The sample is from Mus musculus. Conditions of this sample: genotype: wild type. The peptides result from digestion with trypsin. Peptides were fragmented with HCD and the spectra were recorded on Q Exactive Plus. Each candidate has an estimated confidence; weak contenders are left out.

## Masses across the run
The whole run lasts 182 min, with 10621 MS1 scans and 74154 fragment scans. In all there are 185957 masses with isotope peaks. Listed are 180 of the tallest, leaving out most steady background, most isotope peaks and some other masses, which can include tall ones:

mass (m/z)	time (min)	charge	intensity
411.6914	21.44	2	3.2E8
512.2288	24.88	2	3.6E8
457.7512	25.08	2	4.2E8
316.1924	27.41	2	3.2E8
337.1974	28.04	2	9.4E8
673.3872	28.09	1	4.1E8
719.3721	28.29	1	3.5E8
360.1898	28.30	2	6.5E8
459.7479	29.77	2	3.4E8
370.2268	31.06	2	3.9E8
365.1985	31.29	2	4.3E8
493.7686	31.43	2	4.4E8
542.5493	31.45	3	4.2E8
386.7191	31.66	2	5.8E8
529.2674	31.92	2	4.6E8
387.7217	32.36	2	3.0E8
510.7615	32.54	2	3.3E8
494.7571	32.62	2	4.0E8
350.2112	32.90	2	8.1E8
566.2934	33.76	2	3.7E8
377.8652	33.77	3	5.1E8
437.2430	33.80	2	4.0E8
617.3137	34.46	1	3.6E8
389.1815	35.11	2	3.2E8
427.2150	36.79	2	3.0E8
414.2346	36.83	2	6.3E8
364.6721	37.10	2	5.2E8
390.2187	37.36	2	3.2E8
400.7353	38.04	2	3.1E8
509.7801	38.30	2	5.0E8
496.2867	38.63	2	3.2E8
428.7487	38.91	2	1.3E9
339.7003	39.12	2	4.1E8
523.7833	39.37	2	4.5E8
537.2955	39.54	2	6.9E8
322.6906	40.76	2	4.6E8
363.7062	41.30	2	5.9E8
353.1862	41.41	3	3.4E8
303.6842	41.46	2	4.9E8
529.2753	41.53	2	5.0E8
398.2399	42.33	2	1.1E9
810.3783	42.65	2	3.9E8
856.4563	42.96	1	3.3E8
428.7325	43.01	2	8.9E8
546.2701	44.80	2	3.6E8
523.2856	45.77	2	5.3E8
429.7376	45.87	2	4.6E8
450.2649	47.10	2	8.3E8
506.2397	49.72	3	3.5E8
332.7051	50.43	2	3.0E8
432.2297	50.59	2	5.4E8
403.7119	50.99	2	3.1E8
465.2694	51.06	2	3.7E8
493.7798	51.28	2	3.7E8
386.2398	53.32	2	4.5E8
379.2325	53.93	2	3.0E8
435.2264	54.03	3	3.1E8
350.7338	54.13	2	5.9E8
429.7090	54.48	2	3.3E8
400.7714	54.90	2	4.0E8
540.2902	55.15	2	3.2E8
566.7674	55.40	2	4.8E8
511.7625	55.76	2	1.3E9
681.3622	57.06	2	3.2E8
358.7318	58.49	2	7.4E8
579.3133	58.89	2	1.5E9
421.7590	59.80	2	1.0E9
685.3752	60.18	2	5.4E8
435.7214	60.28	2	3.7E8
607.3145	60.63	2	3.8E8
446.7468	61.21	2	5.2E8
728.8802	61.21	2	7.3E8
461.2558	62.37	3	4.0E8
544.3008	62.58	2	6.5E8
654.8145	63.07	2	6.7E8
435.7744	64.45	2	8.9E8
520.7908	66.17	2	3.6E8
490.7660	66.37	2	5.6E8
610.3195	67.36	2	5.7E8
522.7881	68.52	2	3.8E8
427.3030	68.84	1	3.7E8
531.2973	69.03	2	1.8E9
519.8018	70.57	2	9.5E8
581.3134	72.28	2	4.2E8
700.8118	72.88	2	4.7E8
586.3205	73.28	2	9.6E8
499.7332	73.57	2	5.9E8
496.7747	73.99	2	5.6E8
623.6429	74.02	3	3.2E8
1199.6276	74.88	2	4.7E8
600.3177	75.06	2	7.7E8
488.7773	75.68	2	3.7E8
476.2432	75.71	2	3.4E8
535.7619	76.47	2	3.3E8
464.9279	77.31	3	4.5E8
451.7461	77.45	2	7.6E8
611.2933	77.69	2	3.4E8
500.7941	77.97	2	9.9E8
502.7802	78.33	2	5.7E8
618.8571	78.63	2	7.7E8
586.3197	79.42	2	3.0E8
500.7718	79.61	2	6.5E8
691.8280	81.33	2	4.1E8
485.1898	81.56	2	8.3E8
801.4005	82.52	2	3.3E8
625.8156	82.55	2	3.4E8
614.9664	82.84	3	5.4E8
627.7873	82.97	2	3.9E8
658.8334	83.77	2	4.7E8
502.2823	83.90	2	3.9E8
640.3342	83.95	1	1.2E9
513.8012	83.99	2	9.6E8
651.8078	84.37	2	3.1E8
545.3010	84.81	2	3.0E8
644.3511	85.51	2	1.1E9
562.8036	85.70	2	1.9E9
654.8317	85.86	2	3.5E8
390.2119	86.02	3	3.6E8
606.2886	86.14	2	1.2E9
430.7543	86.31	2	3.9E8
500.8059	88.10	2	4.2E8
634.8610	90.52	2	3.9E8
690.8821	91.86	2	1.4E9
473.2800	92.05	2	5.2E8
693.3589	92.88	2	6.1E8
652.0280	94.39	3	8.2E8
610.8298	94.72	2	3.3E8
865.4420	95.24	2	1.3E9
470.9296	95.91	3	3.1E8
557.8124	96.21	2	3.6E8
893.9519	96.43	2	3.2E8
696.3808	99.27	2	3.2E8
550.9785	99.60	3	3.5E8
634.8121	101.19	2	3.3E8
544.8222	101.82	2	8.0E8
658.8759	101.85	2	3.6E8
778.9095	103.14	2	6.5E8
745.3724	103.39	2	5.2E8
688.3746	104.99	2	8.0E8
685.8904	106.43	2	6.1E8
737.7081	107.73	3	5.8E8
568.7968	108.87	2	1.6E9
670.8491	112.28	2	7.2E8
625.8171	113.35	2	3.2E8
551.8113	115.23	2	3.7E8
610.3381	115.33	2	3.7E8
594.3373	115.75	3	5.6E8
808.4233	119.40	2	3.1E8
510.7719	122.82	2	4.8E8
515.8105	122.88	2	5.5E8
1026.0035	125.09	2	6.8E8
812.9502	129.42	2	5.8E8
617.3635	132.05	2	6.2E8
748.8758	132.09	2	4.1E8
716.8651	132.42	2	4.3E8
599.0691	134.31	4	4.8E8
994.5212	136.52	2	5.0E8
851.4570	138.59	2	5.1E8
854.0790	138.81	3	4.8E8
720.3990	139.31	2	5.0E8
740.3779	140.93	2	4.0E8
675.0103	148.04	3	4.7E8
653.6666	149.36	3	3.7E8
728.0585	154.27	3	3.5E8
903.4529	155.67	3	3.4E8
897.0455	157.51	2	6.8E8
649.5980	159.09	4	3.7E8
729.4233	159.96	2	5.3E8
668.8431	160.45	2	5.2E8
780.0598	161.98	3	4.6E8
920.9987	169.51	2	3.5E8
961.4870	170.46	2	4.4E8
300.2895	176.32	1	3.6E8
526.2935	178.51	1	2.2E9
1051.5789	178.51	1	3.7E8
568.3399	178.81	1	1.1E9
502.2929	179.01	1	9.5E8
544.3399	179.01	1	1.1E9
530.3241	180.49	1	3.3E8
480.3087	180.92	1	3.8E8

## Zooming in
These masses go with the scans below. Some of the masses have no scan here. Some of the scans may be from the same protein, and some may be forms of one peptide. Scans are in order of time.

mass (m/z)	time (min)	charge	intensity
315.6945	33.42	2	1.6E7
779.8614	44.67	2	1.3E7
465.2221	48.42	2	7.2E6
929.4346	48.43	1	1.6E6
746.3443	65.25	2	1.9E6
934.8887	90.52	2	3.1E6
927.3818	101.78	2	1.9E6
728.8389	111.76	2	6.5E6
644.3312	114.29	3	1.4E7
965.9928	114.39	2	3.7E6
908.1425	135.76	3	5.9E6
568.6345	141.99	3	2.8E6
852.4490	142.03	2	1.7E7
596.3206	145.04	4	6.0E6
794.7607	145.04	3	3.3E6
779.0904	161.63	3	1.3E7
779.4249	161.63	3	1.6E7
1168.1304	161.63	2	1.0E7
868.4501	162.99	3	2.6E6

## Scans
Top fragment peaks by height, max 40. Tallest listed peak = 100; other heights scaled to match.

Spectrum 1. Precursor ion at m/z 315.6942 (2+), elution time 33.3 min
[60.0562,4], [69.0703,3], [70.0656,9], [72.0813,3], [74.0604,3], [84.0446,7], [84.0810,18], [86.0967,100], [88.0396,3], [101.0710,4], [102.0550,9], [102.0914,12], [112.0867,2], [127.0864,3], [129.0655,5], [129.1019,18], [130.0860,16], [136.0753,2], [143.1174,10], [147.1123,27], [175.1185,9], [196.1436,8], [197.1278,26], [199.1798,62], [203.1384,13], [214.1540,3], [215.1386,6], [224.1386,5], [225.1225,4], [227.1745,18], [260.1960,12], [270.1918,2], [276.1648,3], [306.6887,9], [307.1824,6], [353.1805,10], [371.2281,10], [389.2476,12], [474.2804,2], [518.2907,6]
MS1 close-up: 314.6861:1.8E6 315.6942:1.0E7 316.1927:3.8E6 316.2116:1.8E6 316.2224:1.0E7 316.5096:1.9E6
Call: none found

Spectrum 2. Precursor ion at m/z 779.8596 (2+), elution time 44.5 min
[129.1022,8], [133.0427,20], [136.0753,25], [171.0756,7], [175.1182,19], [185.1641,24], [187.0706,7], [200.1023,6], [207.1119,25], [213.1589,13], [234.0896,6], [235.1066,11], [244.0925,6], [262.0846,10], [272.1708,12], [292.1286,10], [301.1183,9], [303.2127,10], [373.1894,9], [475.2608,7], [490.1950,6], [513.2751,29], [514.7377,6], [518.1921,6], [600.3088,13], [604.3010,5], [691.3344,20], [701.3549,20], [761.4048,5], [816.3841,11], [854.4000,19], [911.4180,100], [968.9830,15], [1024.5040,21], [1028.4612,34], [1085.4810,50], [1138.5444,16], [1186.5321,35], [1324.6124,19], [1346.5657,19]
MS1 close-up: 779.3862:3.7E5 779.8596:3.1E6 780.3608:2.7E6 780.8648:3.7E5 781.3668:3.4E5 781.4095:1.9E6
Call: AYGENIGYSEK(cam)DR, 65%; AYGENIGYSEKD(cam)R, 10%; anything else, 25%
Peak assignments (best match):
mz,ion
136.0753,Y immonium
175.1182,y1
187.0706,GE internal
207.1119,a2
235.1066,b2
244.0925,EN internal
292.1286,b3
475.2608,y3
604.3010,y4
691.3344,y5
854.4000,y6
911.4180,y7
1024.5040,y8
1138.5444,y9
1324.6124,y11

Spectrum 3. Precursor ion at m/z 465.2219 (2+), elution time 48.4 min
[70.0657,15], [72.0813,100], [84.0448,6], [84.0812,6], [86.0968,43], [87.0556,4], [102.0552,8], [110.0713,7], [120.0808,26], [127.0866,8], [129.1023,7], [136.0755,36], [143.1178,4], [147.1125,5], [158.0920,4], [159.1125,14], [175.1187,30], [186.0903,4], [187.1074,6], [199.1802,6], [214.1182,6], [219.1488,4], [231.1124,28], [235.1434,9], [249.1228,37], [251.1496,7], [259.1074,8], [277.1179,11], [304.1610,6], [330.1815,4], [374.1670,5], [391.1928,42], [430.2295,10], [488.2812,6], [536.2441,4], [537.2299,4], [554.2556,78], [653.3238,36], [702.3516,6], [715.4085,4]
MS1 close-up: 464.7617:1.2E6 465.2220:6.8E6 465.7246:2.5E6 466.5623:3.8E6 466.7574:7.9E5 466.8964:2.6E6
Call: EFVYSER, 99%
Peak assignments:
mz,ion
72.0813,V immonium
84.0448,E-H2O immonium
102.0552,a1
120.0808,F immonium
136.0755,Y immonium
158.0920,y1-NH3
175.1187,y1
249.1228,a2
259.1074,b2-H2O
277.1179,b2
304.1610,y2
374.1670,y3-NH3
391.1928,y3
536.2441,y4-H2O
537.2299,y4-NH3
554.2556,y4
653.3238,y5

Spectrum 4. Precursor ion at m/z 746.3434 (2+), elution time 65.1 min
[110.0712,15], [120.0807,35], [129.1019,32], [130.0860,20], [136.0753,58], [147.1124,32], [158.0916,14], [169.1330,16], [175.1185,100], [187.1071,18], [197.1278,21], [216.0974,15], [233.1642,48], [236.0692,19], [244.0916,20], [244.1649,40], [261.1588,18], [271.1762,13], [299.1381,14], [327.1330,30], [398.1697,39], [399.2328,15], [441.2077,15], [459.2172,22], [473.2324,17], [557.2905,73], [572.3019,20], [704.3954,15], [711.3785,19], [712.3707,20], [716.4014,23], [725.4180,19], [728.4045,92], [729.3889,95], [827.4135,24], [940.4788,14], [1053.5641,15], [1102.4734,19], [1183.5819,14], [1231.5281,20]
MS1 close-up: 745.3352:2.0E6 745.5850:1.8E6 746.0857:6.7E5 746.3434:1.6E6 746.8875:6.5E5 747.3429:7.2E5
Call: IFEDC(cam)GNVPSEPK, 99%
Peak assignments:
mz,ion
120.0807,F immonium
129.1019,y1-H2O
130.0860,y1-NH3
147.1124,y1
233.1642,a2
244.1649,y2
261.1588,b2
557.2905,y5
1102.4734,y10
1231.5281,y11

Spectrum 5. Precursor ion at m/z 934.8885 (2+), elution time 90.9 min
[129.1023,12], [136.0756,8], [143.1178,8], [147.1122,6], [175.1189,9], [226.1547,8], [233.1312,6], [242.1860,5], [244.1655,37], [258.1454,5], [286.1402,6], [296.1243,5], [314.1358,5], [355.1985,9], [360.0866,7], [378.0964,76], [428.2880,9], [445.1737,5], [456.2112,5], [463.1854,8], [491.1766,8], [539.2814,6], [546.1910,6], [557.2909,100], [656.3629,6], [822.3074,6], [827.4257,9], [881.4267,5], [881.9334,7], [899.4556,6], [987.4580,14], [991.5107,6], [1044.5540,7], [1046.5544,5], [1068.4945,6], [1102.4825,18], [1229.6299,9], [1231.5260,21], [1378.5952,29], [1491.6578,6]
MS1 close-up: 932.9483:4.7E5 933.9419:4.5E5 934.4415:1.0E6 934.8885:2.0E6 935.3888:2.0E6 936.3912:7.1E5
Compared with scan 4, this peptide measures about 377.09 Da heavier. Recurring here: scan 4's y1, y2, y5, y10 and y11.
Call: DDM(ox)IFEDC(cam)GNVPSEPK, 99%
Peak assignments:
mz,ion
129.1023,y1-H2O
147.1122,y1
226.1547,y2-H2O
244.1655,y2
296.1243,PSE-H2O internal
314.1358,PSE internal
355.1985,y3-H2O
360.0866,b3-H2O
378.0964,b3
463.1854,a4
491.1766,b4
539.2814,y5-H2O
557.2909,y5
656.3629,y6
827.4257,y8
987.4580,y9
1102.4825,y10
1231.5260,y11
1378.5952,y12

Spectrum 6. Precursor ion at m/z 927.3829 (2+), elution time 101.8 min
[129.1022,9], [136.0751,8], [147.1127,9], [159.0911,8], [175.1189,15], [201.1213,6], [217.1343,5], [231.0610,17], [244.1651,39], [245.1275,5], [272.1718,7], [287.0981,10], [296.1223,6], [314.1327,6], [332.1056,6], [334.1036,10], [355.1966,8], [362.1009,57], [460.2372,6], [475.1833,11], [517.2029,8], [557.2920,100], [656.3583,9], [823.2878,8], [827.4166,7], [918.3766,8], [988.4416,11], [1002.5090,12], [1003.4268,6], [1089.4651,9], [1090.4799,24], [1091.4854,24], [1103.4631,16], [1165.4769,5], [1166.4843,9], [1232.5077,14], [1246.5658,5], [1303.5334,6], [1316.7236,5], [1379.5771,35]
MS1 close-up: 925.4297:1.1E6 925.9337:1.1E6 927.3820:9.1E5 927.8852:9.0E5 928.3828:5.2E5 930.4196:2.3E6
Against scan 5, this peptide measures about 15.01 Da lighter. The peaks in common include that scan's y1, y2, y5 and y6.
Call: DDMIFEDC(cam)GN(deam)VPSEPK, 95%
Peak assignments:
mz,ion
129.1022,y1-H2O
147.1127,y1
231.0610,b2
244.1651,y2
296.1223,PSE-H2O internal
314.1327,PSE internal
334.1036,a3
355.1966,y3-H2O
362.1009,b3
460.2372,y4
475.1833,b4
557.2920,y5
656.3583,y6
918.3766,parent-H2O++
988.4416,y9
1103.4631,y10
1232.5077,y11
1379.5771,y12

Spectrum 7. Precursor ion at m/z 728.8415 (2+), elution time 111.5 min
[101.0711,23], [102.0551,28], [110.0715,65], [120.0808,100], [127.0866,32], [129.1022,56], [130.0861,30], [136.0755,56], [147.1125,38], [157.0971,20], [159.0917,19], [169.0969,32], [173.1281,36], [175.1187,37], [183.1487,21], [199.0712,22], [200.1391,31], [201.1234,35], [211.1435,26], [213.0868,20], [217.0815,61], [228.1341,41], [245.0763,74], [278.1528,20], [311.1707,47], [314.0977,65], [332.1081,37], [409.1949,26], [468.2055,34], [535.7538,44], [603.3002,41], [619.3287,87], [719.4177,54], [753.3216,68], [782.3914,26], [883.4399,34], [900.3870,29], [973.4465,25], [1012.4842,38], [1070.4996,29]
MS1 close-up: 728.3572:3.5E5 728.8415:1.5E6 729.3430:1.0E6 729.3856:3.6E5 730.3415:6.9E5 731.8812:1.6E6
Call: N(deam)ESLETYPLMMK, 90%
Peak assignments:
mz,ion
102.0551,E immonium
129.1022,y1-H2O
130.0861,y1-NH3
136.0755,Y immonium
147.1125,y1
217.0815,a2
245.0763,b2
278.1528,y2
314.0977,b3-H2O
332.1081,b3
409.1949,y3
619.3287,y5
782.3914,y6
883.4399,y7
1012.4842,y8

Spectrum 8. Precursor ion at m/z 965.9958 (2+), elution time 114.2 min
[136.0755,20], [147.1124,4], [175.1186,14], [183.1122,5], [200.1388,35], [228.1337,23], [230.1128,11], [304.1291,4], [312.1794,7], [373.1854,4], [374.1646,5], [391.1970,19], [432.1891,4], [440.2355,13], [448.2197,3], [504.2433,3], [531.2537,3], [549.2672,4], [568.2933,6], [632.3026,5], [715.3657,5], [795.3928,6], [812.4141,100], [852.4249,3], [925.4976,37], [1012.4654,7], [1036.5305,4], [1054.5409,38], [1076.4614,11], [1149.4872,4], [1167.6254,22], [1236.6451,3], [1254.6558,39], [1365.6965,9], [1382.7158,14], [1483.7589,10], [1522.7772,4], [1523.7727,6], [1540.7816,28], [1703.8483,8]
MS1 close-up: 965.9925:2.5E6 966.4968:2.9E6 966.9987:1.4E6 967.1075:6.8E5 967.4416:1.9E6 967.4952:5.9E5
Call: NLYGTQSLELPFQGAHR, 99%
Peak assignments:
mz,ion
136.0755,Y immonium
175.1186,y1
200.1388,a2
228.1337,b2
230.1128,TQ internal
312.1794,y2
373.1854,b3-H2O
374.1646,GTQS internal
391.1970,b3
440.2355,y4
448.2197,b4
531.2537,b5-H2O
549.2672,b5
568.2933,y5
715.3657,y6
795.3928,y7-NH3
812.4141,y7
852.4249,y15++
925.4976,y8
1036.5305,y9-H2O
1054.5409,y9
1167.6254,y10
1236.6451,y11-H2O
1254.6558,y11
1365.6965,y12-NH3
1382.7158,y12
1483.7589,y13
1522.7772,y14-H2O
1523.7727,y14-H2O isotope
1540.7816,y14
1703.8483,y15

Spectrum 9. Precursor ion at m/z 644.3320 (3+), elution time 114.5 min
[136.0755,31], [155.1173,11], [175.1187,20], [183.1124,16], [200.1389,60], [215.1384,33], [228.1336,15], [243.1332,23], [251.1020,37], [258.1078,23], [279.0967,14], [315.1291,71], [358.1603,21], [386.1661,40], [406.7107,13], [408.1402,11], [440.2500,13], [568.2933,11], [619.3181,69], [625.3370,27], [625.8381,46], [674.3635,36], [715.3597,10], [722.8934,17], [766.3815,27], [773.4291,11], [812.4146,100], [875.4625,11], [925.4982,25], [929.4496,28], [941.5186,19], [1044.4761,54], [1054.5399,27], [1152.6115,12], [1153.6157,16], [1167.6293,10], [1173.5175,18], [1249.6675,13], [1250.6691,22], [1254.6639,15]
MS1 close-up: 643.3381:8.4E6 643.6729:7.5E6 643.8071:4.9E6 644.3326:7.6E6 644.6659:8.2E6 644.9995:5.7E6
The same neutral mass as scan 8, in a different charge state and at about the same time. Shared peaks include scan 8's y1, y5, y6, y7, y8, y9, y10 and y11.
Call: NLYGTQSLELPFQGAHR, 99%
Peak assignments:
mz,ion
136.0755,Y immonium
175.1187,y1
200.1389,a2
228.1336,b2
406.7107,y7++
568.2933,y5
619.3181,y11-NH3++
715.3597,y6
812.4146,y7
925.4982,y8
1054.5399,y9
1167.6293,y10
1254.6639,y11

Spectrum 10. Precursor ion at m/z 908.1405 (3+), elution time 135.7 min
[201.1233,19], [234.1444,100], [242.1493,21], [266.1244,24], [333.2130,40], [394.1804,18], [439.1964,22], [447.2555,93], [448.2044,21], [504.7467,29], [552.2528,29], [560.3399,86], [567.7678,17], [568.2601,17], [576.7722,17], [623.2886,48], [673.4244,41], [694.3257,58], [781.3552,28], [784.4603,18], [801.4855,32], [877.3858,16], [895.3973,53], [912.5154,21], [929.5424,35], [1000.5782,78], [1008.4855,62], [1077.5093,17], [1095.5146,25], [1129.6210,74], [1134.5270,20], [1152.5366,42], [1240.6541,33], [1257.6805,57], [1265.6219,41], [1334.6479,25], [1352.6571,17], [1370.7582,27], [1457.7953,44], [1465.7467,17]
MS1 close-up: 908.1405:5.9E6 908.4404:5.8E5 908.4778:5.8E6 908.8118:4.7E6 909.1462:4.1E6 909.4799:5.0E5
Call: AGHQSAAASNLSGLSLQEAQQILNVSK, 99%
Peak assignments:
mz,ion
201.1233,LS internal
234.1444,y2
242.1493,LQ internal
266.1244,b3
333.2130,y3
394.1804,b4
439.1964,b10-H2O++
447.2555,y4
448.2044,b10++
504.7467,b11++
552.2528,b6
560.3399,y5
567.7678,b13-H2O++
568.2601,b13-NH3++
576.7722,b13++
623.2886,b7
673.4244,y6
694.3257,b8
781.3552,b9
784.4603,y7-NH3
801.4855,y7
877.3858,b10-H2O
895.3973,b10
912.5154,y8-NH3
929.5424,y8
1000.5782,y9
1008.4855,b11
1077.5093,b12-H2O
1095.5146,b12
1129.6210,y10
1134.5270,b13-H2O
1152.5366,b13
1240.6541,y11-NH3
1257.6805,y11
1265.6219,b14
1334.6479,b15-H2O
1352.6571,b15
1370.7582,y12
1457.7953,y13
1465.7467,b16

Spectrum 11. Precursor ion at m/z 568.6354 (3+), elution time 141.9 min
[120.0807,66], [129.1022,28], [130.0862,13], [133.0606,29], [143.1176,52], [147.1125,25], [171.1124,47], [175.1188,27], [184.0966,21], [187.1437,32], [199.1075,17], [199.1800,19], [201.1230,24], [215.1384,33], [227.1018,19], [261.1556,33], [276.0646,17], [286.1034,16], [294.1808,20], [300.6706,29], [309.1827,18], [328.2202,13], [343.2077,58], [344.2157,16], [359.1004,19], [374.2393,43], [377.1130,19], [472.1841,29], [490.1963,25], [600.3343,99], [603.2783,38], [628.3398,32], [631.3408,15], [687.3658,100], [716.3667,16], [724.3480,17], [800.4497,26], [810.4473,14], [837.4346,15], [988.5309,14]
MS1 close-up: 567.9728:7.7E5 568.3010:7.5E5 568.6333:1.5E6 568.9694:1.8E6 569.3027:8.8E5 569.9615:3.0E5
Call: N(deam)C(cam)TLLLSTLSPELGGK, 99%
Peak assignments:
mz,ion
129.1022,y1-H2O
130.0862,y1-NH3
143.1176,LG-CO internal
147.1125,y1
171.1124,LG internal
187.1437,TL-CO internal
199.1075,PE-CO internal
201.1230,LS internal
215.1384,TL internal
227.1018,PE internal
261.1556,y3
276.0646,b2
300.6706,y6++
328.2202,TLL internal
359.1004,b3-H2O
374.2393,y4
377.1130,b3
472.1841,b4-H2O
490.1963,b4
600.3343,y6
603.2783,b5
687.3658,y7
716.3667,b6
800.4497,y8
988.5309,y10

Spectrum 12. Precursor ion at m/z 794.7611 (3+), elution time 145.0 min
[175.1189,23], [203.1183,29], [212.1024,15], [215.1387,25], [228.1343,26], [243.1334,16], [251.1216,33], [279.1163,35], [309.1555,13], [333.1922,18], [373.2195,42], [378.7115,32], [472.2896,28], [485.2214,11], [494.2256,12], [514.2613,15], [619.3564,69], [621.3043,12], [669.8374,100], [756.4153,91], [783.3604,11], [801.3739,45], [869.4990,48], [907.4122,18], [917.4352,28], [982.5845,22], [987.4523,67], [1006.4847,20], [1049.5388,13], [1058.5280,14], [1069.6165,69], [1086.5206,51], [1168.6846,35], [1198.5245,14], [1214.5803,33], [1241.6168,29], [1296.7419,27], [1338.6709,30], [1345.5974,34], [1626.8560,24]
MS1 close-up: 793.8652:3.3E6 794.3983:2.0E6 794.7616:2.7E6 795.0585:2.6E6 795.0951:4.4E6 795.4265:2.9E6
Call: LREDEGTWVQVSLLHFVPTR, 99%
Peak assignments:
mz,ion
175.1189,y1
228.1343,y4-NH3++
373.2195,y3
378.7115,y6++
472.2896,y4
485.2214,b8-H2O++
494.2256,b8++
514.2613,b4
619.3564,y5
756.4153,y6
783.3604,b7-H2O
801.3739,b7
869.4990,y7
982.5845,y8
987.4523,b8
1058.5280,a9
1069.6165,y9
1086.5206,b9
1168.6846,y10
1214.5803,b10
1296.7419,y11
1626.8560,b14

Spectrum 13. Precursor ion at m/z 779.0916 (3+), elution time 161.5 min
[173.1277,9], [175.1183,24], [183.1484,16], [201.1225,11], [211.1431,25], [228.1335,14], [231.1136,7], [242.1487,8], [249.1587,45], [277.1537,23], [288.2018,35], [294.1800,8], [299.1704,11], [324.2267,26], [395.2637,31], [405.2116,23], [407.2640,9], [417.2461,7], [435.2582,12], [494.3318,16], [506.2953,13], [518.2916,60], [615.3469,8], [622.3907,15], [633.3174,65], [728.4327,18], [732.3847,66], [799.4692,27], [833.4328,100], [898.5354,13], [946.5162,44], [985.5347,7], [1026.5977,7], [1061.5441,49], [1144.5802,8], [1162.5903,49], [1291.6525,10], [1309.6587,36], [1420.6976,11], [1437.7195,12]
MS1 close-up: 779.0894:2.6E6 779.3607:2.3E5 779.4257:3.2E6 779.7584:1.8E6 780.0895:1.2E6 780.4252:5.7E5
Call: YLQPLLAVQFTN(deam)LTVDTEIR, 99%
Peak assignments:
mz,ion
173.1277,TV-CO internal
175.1183,y1
183.1484,PL-CO internal
201.1225,TV internal
211.1431,PL internal
228.1335,VQ internal
242.1487,LQ internal
249.1587,a2
277.1537,b2
288.2018,y2
299.1704,AVQ internal
324.2267,PLL internal
395.2637,PLLA internal
405.2116,b3
417.2461,y3
494.3318,PLLAV internal
518.2916,y4
615.3469,b5
622.3907,PLLAVQ internal
633.3174,y5
728.4327,b6
732.3847,y6
799.4692,b7
833.4328,y7
898.5354,b8
946.5162,y8
1026.5977,b9
1061.5441,y9
1144.5802,y10-H2O
1162.5903,y10
1291.6525,y11-H2O
1309.6587,y11
1420.6976,y12-NH3
1437.7195,y12

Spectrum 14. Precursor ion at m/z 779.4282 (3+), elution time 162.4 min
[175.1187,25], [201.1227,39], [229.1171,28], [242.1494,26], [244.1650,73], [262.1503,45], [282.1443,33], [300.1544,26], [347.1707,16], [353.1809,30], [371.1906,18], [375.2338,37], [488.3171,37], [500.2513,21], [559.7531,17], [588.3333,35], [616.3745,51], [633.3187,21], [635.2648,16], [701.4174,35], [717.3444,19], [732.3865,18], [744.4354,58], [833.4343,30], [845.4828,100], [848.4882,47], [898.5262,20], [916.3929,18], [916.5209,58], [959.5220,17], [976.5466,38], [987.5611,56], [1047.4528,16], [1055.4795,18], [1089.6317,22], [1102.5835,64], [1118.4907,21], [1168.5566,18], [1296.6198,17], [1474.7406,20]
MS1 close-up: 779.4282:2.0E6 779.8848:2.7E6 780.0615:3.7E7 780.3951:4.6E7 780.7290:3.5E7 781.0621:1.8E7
Call: YLQPLLAVQFTNLTVDTEIR isolated at M+2, 55%; ILMTELRTLATGYEVDGGKLR, 20%; anything else, 25%
Peak assignments (best match):
mz,ion
175.1187,y1
633.3187,y5
732.3865,y6
833.4343,y7

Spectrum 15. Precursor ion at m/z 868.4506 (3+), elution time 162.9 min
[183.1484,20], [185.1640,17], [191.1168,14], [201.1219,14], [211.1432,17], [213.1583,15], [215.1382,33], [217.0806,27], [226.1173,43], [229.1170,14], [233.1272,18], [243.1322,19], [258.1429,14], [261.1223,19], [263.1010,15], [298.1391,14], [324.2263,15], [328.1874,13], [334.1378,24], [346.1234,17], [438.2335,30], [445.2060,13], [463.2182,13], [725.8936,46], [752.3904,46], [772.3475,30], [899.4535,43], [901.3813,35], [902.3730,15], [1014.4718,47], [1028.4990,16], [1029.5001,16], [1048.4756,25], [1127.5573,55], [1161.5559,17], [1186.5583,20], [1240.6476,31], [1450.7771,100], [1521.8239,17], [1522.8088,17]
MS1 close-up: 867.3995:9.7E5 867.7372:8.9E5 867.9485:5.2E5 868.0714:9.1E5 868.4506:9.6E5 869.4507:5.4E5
Call: ATAFN(deam)LSVEFAPIILLESHC(cam)AAAR isolated at M+1, 80%; ATAFNLSVEFAPIILLESHC(cam)AAAR isolated at M+2, 10%
Peak assignments (best match):
mz,ion
183.1484,PI-CO internal
201.1219,LS internal
211.1432,PI internal
215.1382,LE-CO internal
217.0806,ES internal
226.1173,b3-H2O
229.1170,N(deam)L internal
243.1322,LE internal
263.1010,FN(deam) internal
324.2263,PII internal
334.1378,AFN(deam) internal
445.2060,EFAP internal
463.2182,FN(deam)LS internal
725.8936,y13++
772.3475,y7
899.4535,y16++
901.3813,y8
1014.4718,y9
1127.5573,y10
1240.6476,y11
1450.7771,y13
1521.8239,y14

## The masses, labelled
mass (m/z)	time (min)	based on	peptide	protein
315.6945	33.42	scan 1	unassigned	-
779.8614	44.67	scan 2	AYGENIGYSEK(cam)DR (uncertain)	Atp1b1, if the peptide is right
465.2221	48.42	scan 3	EFVYSER	Mag
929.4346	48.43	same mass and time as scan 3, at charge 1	EFVYSER	Mag
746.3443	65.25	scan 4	IFEDC(cam)GNVPSEPK	Atp1b1
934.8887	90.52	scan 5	DDM(ox)IFEDC(cam)GNVPSEPK	Atp1b1
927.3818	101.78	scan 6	DDMIFEDC(cam)GN(deam)VPSEPK	Atp1b1
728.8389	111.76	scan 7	N(deam)ESLETYPLMMK	Atp1b1
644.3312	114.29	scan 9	NLYGTQSLELPFQGAHR	Mag
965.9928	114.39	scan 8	NLYGTQSLELPFQGAHR	Mag
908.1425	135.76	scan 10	AGHQSAAASNLSGLSLQEAQQILNVSK	Pam16
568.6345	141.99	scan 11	N(deam)C(cam)TLLLSTLSPELGGK	Mag
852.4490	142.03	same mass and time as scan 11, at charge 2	N(deam)C(cam)TLLLSTLSPELGGK	Mag
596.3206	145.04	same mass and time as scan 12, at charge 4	LREDEGTWVQVSLLHFVPTR	Mag
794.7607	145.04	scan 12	LREDEGTWVQVSLLHFVPTR	Mag
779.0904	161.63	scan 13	YLQPLLAVQFTN(deam)LTVDTEIR	Atp1b1
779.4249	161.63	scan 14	YLQPLLAVQFTNLTVDTEIR isolated at M+2 (uncertain)	Atp1b1, if the peptide is right
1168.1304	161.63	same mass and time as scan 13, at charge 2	YLQPLLAVQFTN(deam)LTVDTEIR	Atp1b1
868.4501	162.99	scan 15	ATAFN(deam)LSVEFAPIILLESHC(cam)AAAR isolated at M+1 (uncertain)	Mag

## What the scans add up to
- Scans 3, 8, 9, 11, 12 and 15: 5 peptides of Myelin-associated glycoprotein (Mag, P20917). These scans cover residues 99-114, 189-208, 402-425, 459-465 and 492-508 of its 627 residues.
- Scans 4, 5, 6, 7 and 13: 4 peptides of Sodium/potassium-transporting ATPase subunit beta-1 (Atp1b1, P14094). These scans cover residues 119-134, 193-204 and 255-274 of its 304 residues. Scans 2 and 14 may belong here too.